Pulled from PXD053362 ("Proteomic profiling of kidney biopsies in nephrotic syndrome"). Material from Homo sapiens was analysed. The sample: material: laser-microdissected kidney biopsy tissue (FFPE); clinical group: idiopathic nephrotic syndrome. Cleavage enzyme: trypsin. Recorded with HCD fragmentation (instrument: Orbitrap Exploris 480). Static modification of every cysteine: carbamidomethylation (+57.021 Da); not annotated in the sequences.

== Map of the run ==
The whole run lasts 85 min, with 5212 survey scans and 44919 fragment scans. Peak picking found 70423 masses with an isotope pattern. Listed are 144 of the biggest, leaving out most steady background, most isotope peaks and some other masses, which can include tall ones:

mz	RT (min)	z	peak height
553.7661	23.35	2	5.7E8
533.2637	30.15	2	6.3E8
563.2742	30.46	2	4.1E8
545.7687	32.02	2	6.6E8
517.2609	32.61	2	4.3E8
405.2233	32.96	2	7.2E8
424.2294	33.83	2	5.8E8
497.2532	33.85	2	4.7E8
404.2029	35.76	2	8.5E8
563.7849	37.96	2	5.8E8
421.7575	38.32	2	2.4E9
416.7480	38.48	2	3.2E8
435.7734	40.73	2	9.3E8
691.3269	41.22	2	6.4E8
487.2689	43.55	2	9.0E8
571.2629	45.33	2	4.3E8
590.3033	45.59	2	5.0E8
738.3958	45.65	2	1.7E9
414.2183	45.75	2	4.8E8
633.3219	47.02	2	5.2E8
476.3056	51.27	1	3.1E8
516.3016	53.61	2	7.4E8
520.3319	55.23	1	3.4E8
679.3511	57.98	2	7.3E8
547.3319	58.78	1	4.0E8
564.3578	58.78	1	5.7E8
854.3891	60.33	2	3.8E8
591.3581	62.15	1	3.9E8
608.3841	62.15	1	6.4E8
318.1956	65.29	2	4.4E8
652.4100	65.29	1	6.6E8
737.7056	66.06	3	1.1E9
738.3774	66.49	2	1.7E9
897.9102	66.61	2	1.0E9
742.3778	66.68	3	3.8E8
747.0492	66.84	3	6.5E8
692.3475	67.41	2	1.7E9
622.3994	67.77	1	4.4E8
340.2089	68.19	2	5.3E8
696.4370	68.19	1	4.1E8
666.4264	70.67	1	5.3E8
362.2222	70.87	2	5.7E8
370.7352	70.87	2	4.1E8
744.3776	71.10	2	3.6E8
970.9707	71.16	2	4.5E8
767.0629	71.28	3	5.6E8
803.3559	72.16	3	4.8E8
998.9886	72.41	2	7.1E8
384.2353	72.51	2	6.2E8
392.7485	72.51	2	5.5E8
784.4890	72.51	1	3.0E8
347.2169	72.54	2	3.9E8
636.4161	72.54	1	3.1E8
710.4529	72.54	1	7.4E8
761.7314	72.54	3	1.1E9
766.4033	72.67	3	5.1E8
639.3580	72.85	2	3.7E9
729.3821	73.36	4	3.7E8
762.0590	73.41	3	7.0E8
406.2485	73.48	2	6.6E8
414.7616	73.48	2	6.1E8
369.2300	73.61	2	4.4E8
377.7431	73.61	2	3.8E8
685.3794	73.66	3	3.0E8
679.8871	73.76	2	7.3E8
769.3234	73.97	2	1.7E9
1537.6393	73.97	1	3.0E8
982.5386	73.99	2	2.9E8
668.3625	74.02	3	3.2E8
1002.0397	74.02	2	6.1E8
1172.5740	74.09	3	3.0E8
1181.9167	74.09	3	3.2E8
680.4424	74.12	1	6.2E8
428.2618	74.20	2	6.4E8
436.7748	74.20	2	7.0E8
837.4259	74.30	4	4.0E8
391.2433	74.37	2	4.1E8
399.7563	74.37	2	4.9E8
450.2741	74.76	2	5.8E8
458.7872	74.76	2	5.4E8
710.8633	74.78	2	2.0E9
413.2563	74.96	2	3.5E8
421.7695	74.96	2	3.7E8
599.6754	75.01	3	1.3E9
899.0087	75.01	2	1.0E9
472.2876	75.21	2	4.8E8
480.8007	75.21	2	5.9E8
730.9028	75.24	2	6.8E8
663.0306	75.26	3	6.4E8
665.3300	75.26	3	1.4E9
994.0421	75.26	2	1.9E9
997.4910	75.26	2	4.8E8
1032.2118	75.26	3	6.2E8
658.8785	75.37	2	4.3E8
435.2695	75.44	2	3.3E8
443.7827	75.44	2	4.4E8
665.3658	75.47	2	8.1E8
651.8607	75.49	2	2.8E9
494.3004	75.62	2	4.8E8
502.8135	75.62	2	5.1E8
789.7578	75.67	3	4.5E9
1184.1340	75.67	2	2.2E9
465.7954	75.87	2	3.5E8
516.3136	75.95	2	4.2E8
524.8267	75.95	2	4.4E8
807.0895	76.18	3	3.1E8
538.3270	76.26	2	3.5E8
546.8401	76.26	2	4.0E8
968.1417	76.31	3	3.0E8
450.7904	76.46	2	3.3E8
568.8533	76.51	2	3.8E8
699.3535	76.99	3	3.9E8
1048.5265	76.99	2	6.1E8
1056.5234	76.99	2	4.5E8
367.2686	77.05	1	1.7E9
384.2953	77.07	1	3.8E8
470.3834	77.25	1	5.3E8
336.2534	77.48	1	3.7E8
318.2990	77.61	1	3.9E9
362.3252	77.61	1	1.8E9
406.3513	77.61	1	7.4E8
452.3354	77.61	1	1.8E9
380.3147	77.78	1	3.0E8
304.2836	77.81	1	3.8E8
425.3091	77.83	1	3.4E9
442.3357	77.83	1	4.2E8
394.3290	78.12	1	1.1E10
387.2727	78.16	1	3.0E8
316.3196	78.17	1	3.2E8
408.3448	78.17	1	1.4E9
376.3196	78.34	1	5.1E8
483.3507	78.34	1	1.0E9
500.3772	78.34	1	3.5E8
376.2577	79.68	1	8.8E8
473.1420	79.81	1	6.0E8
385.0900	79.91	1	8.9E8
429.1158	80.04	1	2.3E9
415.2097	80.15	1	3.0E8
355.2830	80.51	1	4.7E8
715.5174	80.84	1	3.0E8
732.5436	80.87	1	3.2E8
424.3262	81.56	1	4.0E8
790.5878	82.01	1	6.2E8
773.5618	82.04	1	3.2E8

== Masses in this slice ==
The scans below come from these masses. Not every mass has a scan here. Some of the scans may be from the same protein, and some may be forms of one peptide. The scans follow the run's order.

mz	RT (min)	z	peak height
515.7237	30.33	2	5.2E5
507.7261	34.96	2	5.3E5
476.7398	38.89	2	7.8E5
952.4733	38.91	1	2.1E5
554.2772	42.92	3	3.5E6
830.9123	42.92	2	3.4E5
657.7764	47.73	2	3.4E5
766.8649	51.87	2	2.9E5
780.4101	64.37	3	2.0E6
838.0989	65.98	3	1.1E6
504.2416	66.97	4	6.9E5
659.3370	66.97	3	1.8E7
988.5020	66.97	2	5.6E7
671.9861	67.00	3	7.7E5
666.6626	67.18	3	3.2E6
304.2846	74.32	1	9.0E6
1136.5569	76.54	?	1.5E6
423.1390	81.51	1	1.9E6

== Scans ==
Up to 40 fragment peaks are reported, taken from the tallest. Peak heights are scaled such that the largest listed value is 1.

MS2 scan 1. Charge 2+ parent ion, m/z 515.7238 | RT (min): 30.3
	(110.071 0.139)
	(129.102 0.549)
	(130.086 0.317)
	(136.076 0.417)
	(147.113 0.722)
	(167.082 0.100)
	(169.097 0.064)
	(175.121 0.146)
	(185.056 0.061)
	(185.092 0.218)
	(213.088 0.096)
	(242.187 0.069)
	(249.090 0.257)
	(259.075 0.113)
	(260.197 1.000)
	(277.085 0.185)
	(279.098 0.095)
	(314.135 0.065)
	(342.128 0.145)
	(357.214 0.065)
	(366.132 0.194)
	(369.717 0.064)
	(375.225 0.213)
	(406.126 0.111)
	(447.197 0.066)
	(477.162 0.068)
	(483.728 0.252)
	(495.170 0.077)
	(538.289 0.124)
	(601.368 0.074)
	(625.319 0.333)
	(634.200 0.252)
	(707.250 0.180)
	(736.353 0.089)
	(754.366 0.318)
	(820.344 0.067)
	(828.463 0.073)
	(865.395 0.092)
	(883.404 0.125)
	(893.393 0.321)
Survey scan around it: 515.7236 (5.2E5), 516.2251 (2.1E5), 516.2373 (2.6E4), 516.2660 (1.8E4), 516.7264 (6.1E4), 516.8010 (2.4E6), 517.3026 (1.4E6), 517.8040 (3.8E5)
Suggested sequence: M[Oxidation]EESYDLK [99%]
Source protein: Serpin B4 (SERPINB4, P48594)
Marked peaks:
y2	260.20
y1	147.11
y1-H2O	129.10
imm(Y)	136.08
y5	625.32
y6	754.37
y1-NH3	130.09
a2	249.09
prec-CH4SO(2+)	483.73
y3	375.23
SYD internal	366.13
b2	277.09
b6-CH4SO	707.25
b3-CH4SO	342.13
y7	883.40
y4	538.29
b2-H2O	259.08
b3	406.13
b2-CH4SO	213.09
YD internal	279.10
y7-H2O	865.40
y6-H2O	736.35
ESYD internal	495.17
y2-H2O	242.19
y3-H2O	357.21

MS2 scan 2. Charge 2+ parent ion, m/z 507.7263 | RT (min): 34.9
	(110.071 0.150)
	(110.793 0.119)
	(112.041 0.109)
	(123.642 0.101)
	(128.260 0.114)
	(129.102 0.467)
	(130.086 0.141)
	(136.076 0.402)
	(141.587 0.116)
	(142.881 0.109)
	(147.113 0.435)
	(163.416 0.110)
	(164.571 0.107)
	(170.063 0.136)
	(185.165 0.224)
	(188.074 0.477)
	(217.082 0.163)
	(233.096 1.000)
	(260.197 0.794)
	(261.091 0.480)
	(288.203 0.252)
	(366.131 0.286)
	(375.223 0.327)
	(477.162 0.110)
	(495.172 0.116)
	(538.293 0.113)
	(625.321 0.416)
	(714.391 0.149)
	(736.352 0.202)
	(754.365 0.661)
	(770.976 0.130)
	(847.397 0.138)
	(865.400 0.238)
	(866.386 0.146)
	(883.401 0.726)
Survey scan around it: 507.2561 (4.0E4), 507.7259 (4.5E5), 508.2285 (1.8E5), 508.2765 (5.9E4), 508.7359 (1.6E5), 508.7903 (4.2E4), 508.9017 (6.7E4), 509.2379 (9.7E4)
Compared with scan 1, the neutral mass is about 16.00 Da lighter. The peaks in common include that scan's y1, y2, y3, y4, y5, y6 and y7. Moved by the same mass: scan 1's b2 to 261.09.
Suggested sequence: MEESYDLK [99%]
Source protein: Serpin B4 (SERPINB4, P48594)
Marked peaks:
a2	233.10
y2	260.20
y7	883.40
y6	754.37
b2	261.09
y1-H2O	129.10
y1	147.11
y5	625.32
imm(Y)	136.08
y3	375.22
SYD internal	366.13
y7-H2O	865.40
y6-H2O	736.35
ES internal	217.08
y7-NH3	866.39
y1-NH3	130.09
ESYD internal	495.17
y4	538.29
b4	477.16

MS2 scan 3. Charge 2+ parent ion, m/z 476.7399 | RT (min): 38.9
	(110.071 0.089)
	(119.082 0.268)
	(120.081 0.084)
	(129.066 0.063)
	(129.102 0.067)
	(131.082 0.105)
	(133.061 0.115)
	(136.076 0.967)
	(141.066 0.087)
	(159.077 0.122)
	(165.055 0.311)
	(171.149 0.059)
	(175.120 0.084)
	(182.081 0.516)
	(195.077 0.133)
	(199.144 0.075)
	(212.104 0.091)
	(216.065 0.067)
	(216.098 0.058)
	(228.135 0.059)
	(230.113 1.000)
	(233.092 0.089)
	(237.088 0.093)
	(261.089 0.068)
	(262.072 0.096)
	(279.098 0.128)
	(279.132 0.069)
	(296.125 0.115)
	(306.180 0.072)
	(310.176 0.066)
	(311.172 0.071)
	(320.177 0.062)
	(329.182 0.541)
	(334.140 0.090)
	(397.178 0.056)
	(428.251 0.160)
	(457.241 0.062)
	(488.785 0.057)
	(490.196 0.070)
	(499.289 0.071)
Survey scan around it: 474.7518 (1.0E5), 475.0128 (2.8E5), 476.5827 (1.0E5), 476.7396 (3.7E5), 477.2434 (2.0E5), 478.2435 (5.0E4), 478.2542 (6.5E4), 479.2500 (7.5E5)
Suggested sequence: TQVVAGTNY [99%]
Source protein: Cystatin-A (CSTA, P01040)
Marked peaks:
b2	230.11
imm(Y)	136.08
b3	329.18
y1	182.08
b4	428.25
y2-NH3	279.10
GT internal	159.08
y2	296.13
GT-CO internal	131.08
b2-H2O	212.10
GT-H2O internal	141.07
VV internal	199.14
b5	499.29
b3-H2O	311.17
AG internal	129.07
QV internal	228.14
VV-CO internal	171.15
TN internal	216.10
y3	397.18

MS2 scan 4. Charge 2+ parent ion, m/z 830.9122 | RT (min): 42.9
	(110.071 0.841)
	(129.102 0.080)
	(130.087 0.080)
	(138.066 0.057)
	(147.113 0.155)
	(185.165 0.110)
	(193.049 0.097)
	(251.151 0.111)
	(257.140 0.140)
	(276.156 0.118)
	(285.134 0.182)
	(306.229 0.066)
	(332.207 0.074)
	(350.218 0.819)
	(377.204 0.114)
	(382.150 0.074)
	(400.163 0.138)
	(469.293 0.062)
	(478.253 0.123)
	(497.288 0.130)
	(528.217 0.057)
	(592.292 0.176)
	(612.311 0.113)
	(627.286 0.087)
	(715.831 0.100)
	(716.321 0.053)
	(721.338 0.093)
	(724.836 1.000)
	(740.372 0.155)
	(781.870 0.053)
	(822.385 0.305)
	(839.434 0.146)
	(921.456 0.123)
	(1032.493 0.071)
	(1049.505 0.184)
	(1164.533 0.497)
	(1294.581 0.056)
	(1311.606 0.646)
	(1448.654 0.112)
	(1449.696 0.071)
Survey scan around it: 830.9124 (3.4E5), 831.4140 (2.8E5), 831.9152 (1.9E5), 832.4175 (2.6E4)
Suggested sequence: VLHFDQVTENTTEK [99%]
Source protein: Serpin B4 (SERPINB4, P48594)
Marked peaks:
y12(2+)	724.84
imm(H)	110.07
b3	350.22
y11	1311.61
y10	1164.53
y7	822.39
y9	1049.51
HF internal	285.13
y5	592.29
y1	147.11
b6	740.37
b7	839.43
HF-CO internal	257.14
HFD internal	400.16
b4	497.29
y4	478.25
y8	921.46
y2	276.16
y3	377.20
b5	612.31
y12	1448.65
LH internal	251.15
a2	185.17
y12-H2O(2+)	715.83
y6	721.34
y1-NH3	130.09
y1-H2O	129.10
b3-H2O	332.21
y9-NH3	1032.49
a4	469.29
HFDQ internal	528.22
y11-NH3	1294.58
y12-NH3(2+)	716.32

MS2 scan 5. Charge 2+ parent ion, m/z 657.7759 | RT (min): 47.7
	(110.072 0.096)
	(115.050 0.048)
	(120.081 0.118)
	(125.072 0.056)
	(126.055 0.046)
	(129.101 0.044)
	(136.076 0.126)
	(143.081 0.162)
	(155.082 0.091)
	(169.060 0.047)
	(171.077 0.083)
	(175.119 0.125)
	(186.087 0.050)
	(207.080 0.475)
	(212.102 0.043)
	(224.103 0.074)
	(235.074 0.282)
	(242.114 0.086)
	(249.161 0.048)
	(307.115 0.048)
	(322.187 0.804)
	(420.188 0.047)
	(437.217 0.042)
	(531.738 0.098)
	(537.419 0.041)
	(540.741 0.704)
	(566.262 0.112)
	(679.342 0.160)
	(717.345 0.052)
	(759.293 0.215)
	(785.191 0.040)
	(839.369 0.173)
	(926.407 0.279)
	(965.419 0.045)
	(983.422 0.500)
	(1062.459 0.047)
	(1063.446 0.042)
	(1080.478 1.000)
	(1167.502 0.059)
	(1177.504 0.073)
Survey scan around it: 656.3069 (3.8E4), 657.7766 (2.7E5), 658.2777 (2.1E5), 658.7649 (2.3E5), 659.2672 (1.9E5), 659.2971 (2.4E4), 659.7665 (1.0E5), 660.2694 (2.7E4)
Suggested sequence: M[Oxidation]SPGSCLEDFR [99%]
Source protein: Collagen alpha-4(IV) chain (COL4A4, P53420)
Marked peaks:
y9	1080.48
y2	322.19
y9(2+)	540.74
y8	983.42
a2	207.08
b2	235.07
y7	926.41
y6	839.37
y5	679.34
y1	175.12
imm(F)	120.08
y4	566.26
y9-H2O(2+)	531.74
PG internal	155.08
SPG internal	242.11
b2-CH4SO	171.08
SPG-H2O internal	224.10
y10	1167.50
y6(2+)	420.19
y9-H2O	1062.46
y8-H2O	965.42
y9-NH3	1063.45
y3	437.22

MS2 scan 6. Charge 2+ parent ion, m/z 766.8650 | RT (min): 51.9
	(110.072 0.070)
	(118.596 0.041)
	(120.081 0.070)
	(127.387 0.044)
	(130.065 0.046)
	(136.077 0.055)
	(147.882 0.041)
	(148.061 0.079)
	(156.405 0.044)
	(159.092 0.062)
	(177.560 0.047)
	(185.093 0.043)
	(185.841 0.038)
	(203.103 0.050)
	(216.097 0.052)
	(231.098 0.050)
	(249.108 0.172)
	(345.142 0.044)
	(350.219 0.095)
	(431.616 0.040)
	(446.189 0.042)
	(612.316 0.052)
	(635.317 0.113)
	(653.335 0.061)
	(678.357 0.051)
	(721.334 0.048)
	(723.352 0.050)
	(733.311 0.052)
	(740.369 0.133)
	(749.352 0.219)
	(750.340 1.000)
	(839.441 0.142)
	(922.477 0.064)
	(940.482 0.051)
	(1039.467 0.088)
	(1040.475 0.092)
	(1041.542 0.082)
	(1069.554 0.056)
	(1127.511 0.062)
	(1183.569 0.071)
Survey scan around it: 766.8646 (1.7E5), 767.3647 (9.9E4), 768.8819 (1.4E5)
Compared with scan 4, this peptide measures about 128.09 Da lighter. The peaks in common include that scan's b3, b5, b6 and b7. Moved by the same mass: that scan's y2 to 148.06 (y1 here), y3 to 249.11 (y2 here).
Suggested sequence: VLHFDQVTENTTE [99%]
Source protein: Serpin B4 (SERPINB4, P48594)
Marked peaks:
y2	249.11
b7	839.44
b6	740.37
b3	350.22
y1	148.06
b10	1183.57
imm(F)	120.08
imm(H)	110.07
b8-H2O	922.48
b5	612.32
b8	940.48
y2-H2O	231.10
b6-NH3	723.35
TEN internal	345.14
y4-H2O	446.19

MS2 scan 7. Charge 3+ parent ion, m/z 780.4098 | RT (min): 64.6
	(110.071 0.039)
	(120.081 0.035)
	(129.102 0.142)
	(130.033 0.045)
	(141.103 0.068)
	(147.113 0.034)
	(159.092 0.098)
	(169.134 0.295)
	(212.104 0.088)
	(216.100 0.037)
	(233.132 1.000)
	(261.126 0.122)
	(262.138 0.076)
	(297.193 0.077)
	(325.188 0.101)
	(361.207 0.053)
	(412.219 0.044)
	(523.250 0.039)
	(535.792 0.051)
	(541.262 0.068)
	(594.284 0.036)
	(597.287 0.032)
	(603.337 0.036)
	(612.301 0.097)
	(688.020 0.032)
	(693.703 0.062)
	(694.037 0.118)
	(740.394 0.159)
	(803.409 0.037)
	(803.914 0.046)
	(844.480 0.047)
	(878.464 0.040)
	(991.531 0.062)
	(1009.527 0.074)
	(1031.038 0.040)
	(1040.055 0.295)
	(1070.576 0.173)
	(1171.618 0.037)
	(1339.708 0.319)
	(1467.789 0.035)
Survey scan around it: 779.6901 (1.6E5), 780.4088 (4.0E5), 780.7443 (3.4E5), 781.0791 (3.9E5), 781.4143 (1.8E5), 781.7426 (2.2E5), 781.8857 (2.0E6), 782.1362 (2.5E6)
Suggested sequence: M[Oxidation]IPGGLSEAKPATPEIQEIVDK [99%]
Source protein: Cystatin-A (CSTA, P01040)
Marked peaks:
a2	233.13
y12	1339.71
y20(2+)	1040.06
y9	1070.58
y1-H2O	129.10
b2	261.13
y20(3+) 13C	694.04
IPGG internal	325.19
PGG internal	212.10
AKP internal	297.19
y2	262.14
PGGLSE internal	541.26
y20(3+)	693.70
y19(2+)	991.53
y3	361.21
y9(2+)	535.79
y7	844.48
PGGLS internal	412.22
b20-NH3(2+)	1031.04
y10	1171.62
y5	603.34
y13	1467.79
y1	147.11
PEIQE internal	597.29

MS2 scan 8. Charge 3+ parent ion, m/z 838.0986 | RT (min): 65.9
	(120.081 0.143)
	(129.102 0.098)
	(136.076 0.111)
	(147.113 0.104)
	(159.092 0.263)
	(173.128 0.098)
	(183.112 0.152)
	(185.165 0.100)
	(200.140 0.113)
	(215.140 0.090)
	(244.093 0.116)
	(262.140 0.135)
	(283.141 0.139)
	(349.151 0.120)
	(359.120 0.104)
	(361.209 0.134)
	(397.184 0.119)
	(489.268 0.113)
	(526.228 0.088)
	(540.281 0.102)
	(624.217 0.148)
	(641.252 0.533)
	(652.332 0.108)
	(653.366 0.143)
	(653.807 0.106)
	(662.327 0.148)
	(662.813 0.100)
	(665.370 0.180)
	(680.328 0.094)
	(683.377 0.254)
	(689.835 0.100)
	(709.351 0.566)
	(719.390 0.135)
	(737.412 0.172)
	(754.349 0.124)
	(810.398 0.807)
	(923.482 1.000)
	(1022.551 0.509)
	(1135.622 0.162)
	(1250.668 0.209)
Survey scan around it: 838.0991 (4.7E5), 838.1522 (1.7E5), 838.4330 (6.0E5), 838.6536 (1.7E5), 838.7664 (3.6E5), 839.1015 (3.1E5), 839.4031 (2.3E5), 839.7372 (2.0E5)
Suggested sequence: VFK[Hex]SLPGQNEDLVLTGYQVDK [90%]
Source protein: Cystatin-A (CSTA, P01040)
Marked peaks:
y8	923.48
y7	810.40
y6	709.35
PGQNED internal	641.25
y9	1022.55
y11	1250.67
b5	737.41
y10	1135.62
imm(F)	120.08
PGQ internal	283.14
b5-H2O	719.39
y2	262.14
y3	361.21
GYQ internal	349.15
y7-NH3(2+)	397.18
NE internal	244.09
y4	489.27
imm(Y)	136.08
y5	652.33
NED internal	359.12
y1	147.11
y1-H2O	129.10
b11-H2O(2+)	680.33
LT internal	215.14
PGQNE internal	526.23

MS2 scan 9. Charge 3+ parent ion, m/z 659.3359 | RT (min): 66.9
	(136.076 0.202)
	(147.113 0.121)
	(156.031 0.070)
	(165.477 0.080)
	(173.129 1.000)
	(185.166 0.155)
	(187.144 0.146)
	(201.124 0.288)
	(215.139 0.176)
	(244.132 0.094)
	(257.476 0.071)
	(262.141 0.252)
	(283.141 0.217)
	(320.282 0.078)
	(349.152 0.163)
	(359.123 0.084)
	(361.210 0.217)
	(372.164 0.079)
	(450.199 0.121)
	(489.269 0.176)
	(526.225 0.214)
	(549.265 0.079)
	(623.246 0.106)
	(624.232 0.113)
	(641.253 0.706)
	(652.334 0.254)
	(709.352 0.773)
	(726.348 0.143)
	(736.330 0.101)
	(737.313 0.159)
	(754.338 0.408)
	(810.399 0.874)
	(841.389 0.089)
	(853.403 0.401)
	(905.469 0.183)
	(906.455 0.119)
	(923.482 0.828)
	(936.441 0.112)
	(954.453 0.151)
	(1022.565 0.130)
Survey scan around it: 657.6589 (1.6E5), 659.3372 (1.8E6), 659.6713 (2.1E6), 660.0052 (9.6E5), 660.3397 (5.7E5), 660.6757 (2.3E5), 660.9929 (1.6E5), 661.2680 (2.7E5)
Relative to scan 8, the neutral mass is about 536.29 Da lighter. Shared peaks include that scan's y2, y3, y4, y5, y6, y7, y8 and y9. Moved by the same mass: scan 8's b5 to 201.12 (b2 here).
Suggested sequence: SLPGQNEDLVLTGYQVDK [99%]
Source protein: Cystatin-A (CSTA, P01040)
Marked peaks:
a2	173.13
y7	810.40
y8	923.48
y6	709.35
PGQNED internal	641.25
b2	201.12
y5	652.33
y2	262.14
y3	361.21
PGQ internal	283.14
PGQNE internal	526.23
imm(Y)	136.08
y8-H2O	905.47
LT internal	215.14
y4	489.27
GYQ internal	349.15
b9	954.45
LT-CO internal	187.14
b7	726.35
y9	1022.57
y1	147.11
TGYQ internal	450.20
y8-NH3	906.46
b9-H2O	936.44
y2-H2O	244.13
NED internal	359.12

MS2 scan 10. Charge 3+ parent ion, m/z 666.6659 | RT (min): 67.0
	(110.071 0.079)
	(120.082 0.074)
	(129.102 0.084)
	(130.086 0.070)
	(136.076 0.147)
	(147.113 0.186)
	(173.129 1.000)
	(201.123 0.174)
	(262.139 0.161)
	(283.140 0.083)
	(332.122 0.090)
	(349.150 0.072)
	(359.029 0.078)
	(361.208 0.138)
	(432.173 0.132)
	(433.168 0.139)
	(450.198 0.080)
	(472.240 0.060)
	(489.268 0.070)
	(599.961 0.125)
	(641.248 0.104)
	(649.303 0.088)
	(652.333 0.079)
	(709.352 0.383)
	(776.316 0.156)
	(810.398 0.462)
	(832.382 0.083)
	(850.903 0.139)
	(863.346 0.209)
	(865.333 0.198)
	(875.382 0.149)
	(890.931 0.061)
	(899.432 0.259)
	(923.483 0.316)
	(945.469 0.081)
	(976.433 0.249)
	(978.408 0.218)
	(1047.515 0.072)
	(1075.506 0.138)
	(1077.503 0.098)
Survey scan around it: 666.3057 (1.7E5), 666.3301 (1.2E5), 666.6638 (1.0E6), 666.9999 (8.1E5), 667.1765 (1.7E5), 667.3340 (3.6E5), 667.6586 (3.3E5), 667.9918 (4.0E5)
Against scan 9, the neutral mass is about 21.99 Da heavier. The peaks in common include that scan's y1, y2, y3, y4, y5, y6, y7 and y8. Shifted by that mass: scan 9's b9 to 976.43.
Suggested sequence: SLPGQNEDLVLTGYQVDK + a sodium ion in place of a proton (+21.982 Da) (site open) [90%]
Source protein: Cystatin-A (CSTA, P01040)
Marked peaks:
a2	173.13
y7	810.40
y6	709.35
y8	923.48
y16(2+)	899.43
b9	976.43
b8	863.35
y1	147.11
b2	201.12
y2	262.14
imm(Y)	136.08
y15(2+)	850.90
b10	1075.51
y3	361.21
y16(3+)	599.96
y1-H2O	129.10
PGQ internal	283.14
TGYQ internal	450.20
y5	652.33
GYQ internal	349.15
a10	1047.52
y4	489.27
y1-NH3	130.09
y4-NH3	472.24

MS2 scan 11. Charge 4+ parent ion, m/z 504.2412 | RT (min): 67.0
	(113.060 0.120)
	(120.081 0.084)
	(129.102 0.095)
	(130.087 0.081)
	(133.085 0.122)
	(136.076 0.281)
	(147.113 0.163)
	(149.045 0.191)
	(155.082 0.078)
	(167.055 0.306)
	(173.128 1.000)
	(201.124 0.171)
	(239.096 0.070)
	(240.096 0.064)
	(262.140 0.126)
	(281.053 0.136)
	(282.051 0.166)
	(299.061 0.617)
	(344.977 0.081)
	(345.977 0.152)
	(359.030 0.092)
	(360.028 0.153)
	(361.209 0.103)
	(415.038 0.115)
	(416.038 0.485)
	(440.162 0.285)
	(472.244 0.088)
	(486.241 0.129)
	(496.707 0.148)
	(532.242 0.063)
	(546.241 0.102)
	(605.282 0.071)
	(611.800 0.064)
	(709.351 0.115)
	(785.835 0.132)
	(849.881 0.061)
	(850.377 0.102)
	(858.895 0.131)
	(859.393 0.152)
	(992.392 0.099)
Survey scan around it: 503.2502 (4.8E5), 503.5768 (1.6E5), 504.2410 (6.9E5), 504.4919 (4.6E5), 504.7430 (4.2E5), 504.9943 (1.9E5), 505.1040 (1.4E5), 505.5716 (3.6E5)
Suggested sequence: SLPGQNEDLVLTGYQVDK with a calcium ion in place of two protons (+37.947 Da); the site is not settled [40%]
Source protein: Cystatin-A (CSTA, P01040), if the peptide is right
Marked peaks:
a2	173.13
imm(Y)	136.08
b2	201.12
y1	147.11
y15(2+) 13C	859.39
y15(2+)	858.90
y2	262.14
y6	709.35
y3	361.21
y15-NH3(2+)	850.38
b9	992.39
y1-H2O	129.10
y4-NH3	472.24
y1-NH3	130.09
y15-H2O(2+)	849.88

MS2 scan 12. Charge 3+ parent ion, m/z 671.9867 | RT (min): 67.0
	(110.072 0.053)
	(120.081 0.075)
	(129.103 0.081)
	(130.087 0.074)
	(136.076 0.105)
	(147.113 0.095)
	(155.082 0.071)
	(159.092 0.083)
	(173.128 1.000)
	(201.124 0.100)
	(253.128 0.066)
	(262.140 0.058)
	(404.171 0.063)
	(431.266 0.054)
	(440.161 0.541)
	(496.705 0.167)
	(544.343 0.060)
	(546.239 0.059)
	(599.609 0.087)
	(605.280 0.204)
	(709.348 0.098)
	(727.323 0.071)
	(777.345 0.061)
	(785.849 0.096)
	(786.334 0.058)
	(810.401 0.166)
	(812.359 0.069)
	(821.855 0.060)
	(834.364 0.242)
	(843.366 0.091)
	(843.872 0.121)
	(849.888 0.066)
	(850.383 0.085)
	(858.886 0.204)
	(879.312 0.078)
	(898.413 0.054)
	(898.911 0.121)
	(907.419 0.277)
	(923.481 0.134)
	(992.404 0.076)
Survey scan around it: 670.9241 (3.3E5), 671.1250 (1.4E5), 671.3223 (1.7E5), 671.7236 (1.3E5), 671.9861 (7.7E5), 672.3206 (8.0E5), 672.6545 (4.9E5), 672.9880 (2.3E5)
Relative to scan 9, the neutral mass is about 37.95 Da heavier. The peaks in common include that scan's b2, y1, y2, y6, y7 and y8. Shifted by that mass: scan 9's b9 to 992.40.
Suggested sequence: SLPGQNEDLVLTGYQVDK with a calcium ion in place of two protons (+37.947 Da); the site is not settled [90%]
Source protein: Cystatin-A (CSTA, P01040)
Marked peaks:
a2	173.13
y16(2+)	907.42
y16(3+)	605.28
y15(2+)	858.89
y7	810.40
y8	923.48
y16-NH3(2+)	898.91
imm(Y)	136.08
b2	201.12
y6	709.35
y1	147.11
y15-NH3(2+)	850.38
y1-H2O	129.10
b8	879.31
b9	992.40
y1-NH3	130.09
PG internal	155.08
y15-H2O(2+)	849.89
y14-NH3(2+)	821.86
y2	262.14
y16-H2O(2+)	898.41

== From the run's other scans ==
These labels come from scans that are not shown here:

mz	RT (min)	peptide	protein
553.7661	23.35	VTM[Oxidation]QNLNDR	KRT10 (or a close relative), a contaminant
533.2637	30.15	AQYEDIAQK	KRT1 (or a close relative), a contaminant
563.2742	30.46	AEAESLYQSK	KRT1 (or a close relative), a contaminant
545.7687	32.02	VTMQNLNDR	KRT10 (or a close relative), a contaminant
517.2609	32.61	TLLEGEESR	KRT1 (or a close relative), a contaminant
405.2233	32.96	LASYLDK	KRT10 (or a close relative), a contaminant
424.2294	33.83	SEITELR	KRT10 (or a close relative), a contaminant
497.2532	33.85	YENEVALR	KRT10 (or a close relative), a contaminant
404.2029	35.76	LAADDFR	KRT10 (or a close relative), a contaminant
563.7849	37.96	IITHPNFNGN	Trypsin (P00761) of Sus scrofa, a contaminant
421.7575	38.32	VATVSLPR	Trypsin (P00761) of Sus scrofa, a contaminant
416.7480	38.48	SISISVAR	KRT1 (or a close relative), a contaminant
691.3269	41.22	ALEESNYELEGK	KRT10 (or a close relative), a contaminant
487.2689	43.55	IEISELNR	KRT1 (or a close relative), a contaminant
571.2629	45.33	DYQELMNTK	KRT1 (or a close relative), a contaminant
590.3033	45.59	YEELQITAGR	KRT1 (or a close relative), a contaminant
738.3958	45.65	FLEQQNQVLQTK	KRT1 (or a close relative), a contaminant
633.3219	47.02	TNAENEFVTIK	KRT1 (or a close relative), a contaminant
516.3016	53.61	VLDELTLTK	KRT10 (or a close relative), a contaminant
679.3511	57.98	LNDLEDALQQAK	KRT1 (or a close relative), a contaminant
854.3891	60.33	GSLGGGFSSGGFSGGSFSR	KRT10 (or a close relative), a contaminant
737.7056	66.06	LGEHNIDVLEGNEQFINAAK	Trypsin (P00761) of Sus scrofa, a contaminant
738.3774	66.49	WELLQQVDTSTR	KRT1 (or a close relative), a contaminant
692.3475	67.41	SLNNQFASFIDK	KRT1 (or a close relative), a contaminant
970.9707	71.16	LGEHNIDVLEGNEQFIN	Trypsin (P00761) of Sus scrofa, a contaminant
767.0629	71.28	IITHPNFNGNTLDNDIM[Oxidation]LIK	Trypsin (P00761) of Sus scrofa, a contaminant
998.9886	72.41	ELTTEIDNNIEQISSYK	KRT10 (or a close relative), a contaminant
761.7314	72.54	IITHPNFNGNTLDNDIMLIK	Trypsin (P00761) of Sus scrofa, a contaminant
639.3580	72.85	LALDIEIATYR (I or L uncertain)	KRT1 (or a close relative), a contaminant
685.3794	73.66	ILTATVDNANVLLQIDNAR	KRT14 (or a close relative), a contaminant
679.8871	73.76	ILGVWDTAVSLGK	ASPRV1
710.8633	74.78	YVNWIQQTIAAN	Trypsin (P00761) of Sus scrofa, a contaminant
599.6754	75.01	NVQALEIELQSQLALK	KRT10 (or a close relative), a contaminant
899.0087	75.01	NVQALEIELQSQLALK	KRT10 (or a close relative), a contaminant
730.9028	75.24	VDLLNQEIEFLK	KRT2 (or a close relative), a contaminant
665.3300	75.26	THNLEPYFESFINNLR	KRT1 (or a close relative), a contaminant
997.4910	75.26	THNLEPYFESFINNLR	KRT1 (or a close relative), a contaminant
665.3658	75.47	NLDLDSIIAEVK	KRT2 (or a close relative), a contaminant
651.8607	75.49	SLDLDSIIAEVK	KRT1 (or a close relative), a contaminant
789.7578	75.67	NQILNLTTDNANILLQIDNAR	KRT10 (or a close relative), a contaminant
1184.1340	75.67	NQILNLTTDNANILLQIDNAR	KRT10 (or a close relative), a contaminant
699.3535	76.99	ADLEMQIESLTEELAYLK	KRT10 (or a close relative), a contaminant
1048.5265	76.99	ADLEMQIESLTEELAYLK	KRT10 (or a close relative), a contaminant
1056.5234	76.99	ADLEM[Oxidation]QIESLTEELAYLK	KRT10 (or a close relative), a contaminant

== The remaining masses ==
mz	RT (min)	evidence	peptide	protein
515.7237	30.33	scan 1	M[Oxidation]EESYDLK	SERPINB4
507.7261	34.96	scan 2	MEESYDLK	SERPINB4
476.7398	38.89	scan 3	TQVVAGTNY	CSTA
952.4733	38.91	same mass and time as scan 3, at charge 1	TQVVAGTNY	CSTA
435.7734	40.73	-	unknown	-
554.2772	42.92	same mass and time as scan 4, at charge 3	VLHFDQVTENTTEK	SERPINB4
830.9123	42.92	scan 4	VLHFDQVTENTTEK	SERPINB4
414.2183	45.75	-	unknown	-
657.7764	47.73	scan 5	M[Oxidation]SPGSCLEDFR	COL4A4
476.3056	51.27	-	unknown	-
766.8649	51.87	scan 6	VLHFDQVTENTTE	SERPINB4
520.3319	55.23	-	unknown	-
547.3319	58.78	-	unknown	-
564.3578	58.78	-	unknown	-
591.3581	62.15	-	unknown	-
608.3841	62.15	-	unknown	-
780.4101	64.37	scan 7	M[Oxidation]IPGGLSEAKPATPEIQEIVDK	CSTA
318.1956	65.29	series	probably an ethoxylated polymer, one of a series 44.026 Da apart in neutral mass	-
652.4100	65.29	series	probably an ethoxylated polymer, one of a series 44.026 Da apart in neutral mass	-
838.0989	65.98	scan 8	VFK[Hex]SLPGQNEDLVLTGYQVDK	CSTA
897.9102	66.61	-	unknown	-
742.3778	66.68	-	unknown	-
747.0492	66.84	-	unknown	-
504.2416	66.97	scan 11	SLPGQNEDLVLTGYQVDK, carrying a calcium ion in place of two protons (+37.947 Da) at an undetermined site (only a guess)	CSTA, if the peptide is right
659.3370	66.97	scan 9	SLPGQNEDLVLTGYQVDK	CSTA
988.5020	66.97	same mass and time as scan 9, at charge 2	SLPGQNEDLVLTGYQVDK	CSTA
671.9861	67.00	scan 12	SLPGQNEDLVLTGYQVDK and a calcium ion in place of two protons (+37.947 Da), position not fixed by the fragments	CSTA
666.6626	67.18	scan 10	SLPGQNEDLVLTGYQVDK and a sodium ion in place of a proton (+21.982 Da), position not fixed by the fragments	CSTA
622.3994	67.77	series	probably an ethoxylated polymer, one of a series 44.026 Da apart in neutral mass	-
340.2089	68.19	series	probably an ethoxylated polymer, one of a series 44.026 Da apart in neutral mass	-
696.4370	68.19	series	probably an ethoxylated polymer, one of a series 44.026 Da apart in neutral mass	-
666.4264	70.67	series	probably an ethoxylated polymer, one of a series 44.026 Da apart in neutral mass	-
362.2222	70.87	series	probably an ethoxylated polymer, one of a series 44.026 Da apart in neutral mass	-
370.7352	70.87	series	probably an ethoxylated polymer, one of a series 44.026 Da apart in neutral mass	-
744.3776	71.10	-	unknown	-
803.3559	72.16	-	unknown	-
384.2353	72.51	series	probably an ethoxylated polymer, one of a series 44.026 Da apart in neutral mass	-
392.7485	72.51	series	probably an ethoxylated polymer, one of a series 44.026 Da apart in neutral mass	-
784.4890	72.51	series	probably an ethoxylated polymer, one of a series 44.026 Da apart in neutral mass	-
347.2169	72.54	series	probably an ethoxylated polymer, one of a series 44.026 Da apart in neutral mass	-
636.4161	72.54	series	probably an ethoxylated polymer, one of a series 44.026 Da apart in neutral mass	-
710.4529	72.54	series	probably an ethoxylated polymer, one of a series 44.026 Da apart in neutral mass	-
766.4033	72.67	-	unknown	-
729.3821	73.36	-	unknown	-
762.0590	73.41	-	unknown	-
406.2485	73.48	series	probably an ethoxylated polymer, one of a series 44.026 Da apart in neutral mass	-
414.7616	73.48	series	probably an ethoxylated polymer, one of a series 44.026 Da apart in neutral mass	-
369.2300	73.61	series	probably an ethoxylated polymer, one of a series 44.026 Da apart in neutral mass	-
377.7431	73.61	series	probably an ethoxylated polymer, one of a series 44.026 Da apart in neutral mass	-
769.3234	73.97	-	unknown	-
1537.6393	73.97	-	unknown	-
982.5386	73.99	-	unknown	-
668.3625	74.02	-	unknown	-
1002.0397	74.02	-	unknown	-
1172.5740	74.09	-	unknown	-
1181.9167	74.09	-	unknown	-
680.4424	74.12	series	probably an ethoxylated polymer, one of a series 44.026 Da apart in neutral mass	-
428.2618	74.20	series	probably an ethoxylated polymer, one of a series 44.026 Da apart in neutral mass	-
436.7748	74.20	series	probably an ethoxylated polymer, one of a series 44.026 Da apart in neutral mass	-
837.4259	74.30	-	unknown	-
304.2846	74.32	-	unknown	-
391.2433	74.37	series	probably an ethoxylated polymer, one of a series 44.026 Da apart in neutral mass	-
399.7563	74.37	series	probably an ethoxylated polymer, one of a series 44.026 Da apart in neutral mass	-
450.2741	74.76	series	probably an ethoxylated polymer, one of a series 44.026 Da apart in neutral mass	-
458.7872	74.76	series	probably an ethoxylated polymer, one of a series 44.026 Da apart in neutral mass	-
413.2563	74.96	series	probably an ethoxylated polymer, one of a series 44.026 Da apart in neutral mass	-
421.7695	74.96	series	probably an ethoxylated polymer, one of a series 44.026 Da apart in neutral mass	-
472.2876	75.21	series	probably an ethoxylated polymer, one of a series 44.026 Da apart in neutral mass	-
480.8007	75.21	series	probably an ethoxylated polymer, one of a series 44.026 Da apart in neutral mass	-
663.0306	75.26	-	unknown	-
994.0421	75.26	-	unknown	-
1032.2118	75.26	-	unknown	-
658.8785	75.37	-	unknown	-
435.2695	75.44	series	probably an ethoxylated polymer, one of a series 44.026 Da apart in neutral mass	-
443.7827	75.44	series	probably an ethoxylated polymer, one of a series 44.026 Da apart in neutral mass	-
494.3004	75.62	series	probably an ethoxylated polymer, one of a series 44.026 Da apart in neutral mass	-
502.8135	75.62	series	probably an ethoxylated polymer, one of a series 44.026 Da apart in neutral mass	-
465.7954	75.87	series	probably an ethoxylated polymer, one of a series 44.026 Da apart in neutral mass	-
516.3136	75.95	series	probably an ethoxylated polymer, one of a series 44.026 Da apart in neutral mass	-
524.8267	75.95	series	probably an ethoxylated polymer, one of a series 44.026 Da apart in neutral mass	-
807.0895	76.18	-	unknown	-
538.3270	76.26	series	probably an ethoxylated polymer, one of a series 44.026 Da apart in neutral mass	-
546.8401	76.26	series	probably an ethoxylated polymer, one of a series 44.026 Da apart in neutral mass	-
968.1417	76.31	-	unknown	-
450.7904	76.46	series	probably an ethoxylated polymer, one of a series 44.026 Da apart in neutral mass	-
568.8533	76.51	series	probably an ethoxylated polymer, one of a series 44.026 Da apart in neutral mass	-
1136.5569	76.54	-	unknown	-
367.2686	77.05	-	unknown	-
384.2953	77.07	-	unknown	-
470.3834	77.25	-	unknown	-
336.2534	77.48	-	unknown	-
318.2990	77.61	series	probably an ethoxylated polymer, one of a series 44.026 Da apart in neutral mass	-
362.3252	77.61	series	probably an ethoxylated polymer, one of a series 44.026 Da apart in neutral mass	-
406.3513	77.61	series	probably an ethoxylated polymer, one of a series 44.026 Da apart in neutral mass	-
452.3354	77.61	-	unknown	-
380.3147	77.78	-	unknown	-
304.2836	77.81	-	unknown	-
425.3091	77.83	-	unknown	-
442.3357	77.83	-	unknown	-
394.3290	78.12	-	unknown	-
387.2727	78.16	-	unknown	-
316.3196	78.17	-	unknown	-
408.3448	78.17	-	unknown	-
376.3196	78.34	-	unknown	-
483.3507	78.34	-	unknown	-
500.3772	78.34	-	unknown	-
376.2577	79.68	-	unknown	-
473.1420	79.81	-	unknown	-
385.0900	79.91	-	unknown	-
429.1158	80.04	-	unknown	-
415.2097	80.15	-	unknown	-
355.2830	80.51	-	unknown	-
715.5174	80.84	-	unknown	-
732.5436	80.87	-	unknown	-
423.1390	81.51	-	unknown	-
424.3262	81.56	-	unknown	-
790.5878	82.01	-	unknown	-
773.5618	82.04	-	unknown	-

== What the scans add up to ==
- Scans 1, 2, 4 and 6: 3 peptides of Serpin B4 (SERPINB4, P48594). These scans cover residues 56-69 and 289-296 of its 390 residues.
- Scans 3, 7, 8, 9, 10 and 12: 4 peptides of Cystatin-A (CSTA, P01040). These scans cover residues 1-22, 45-53 and 69-89 of its 98 residues. Scan 11 may belong here too.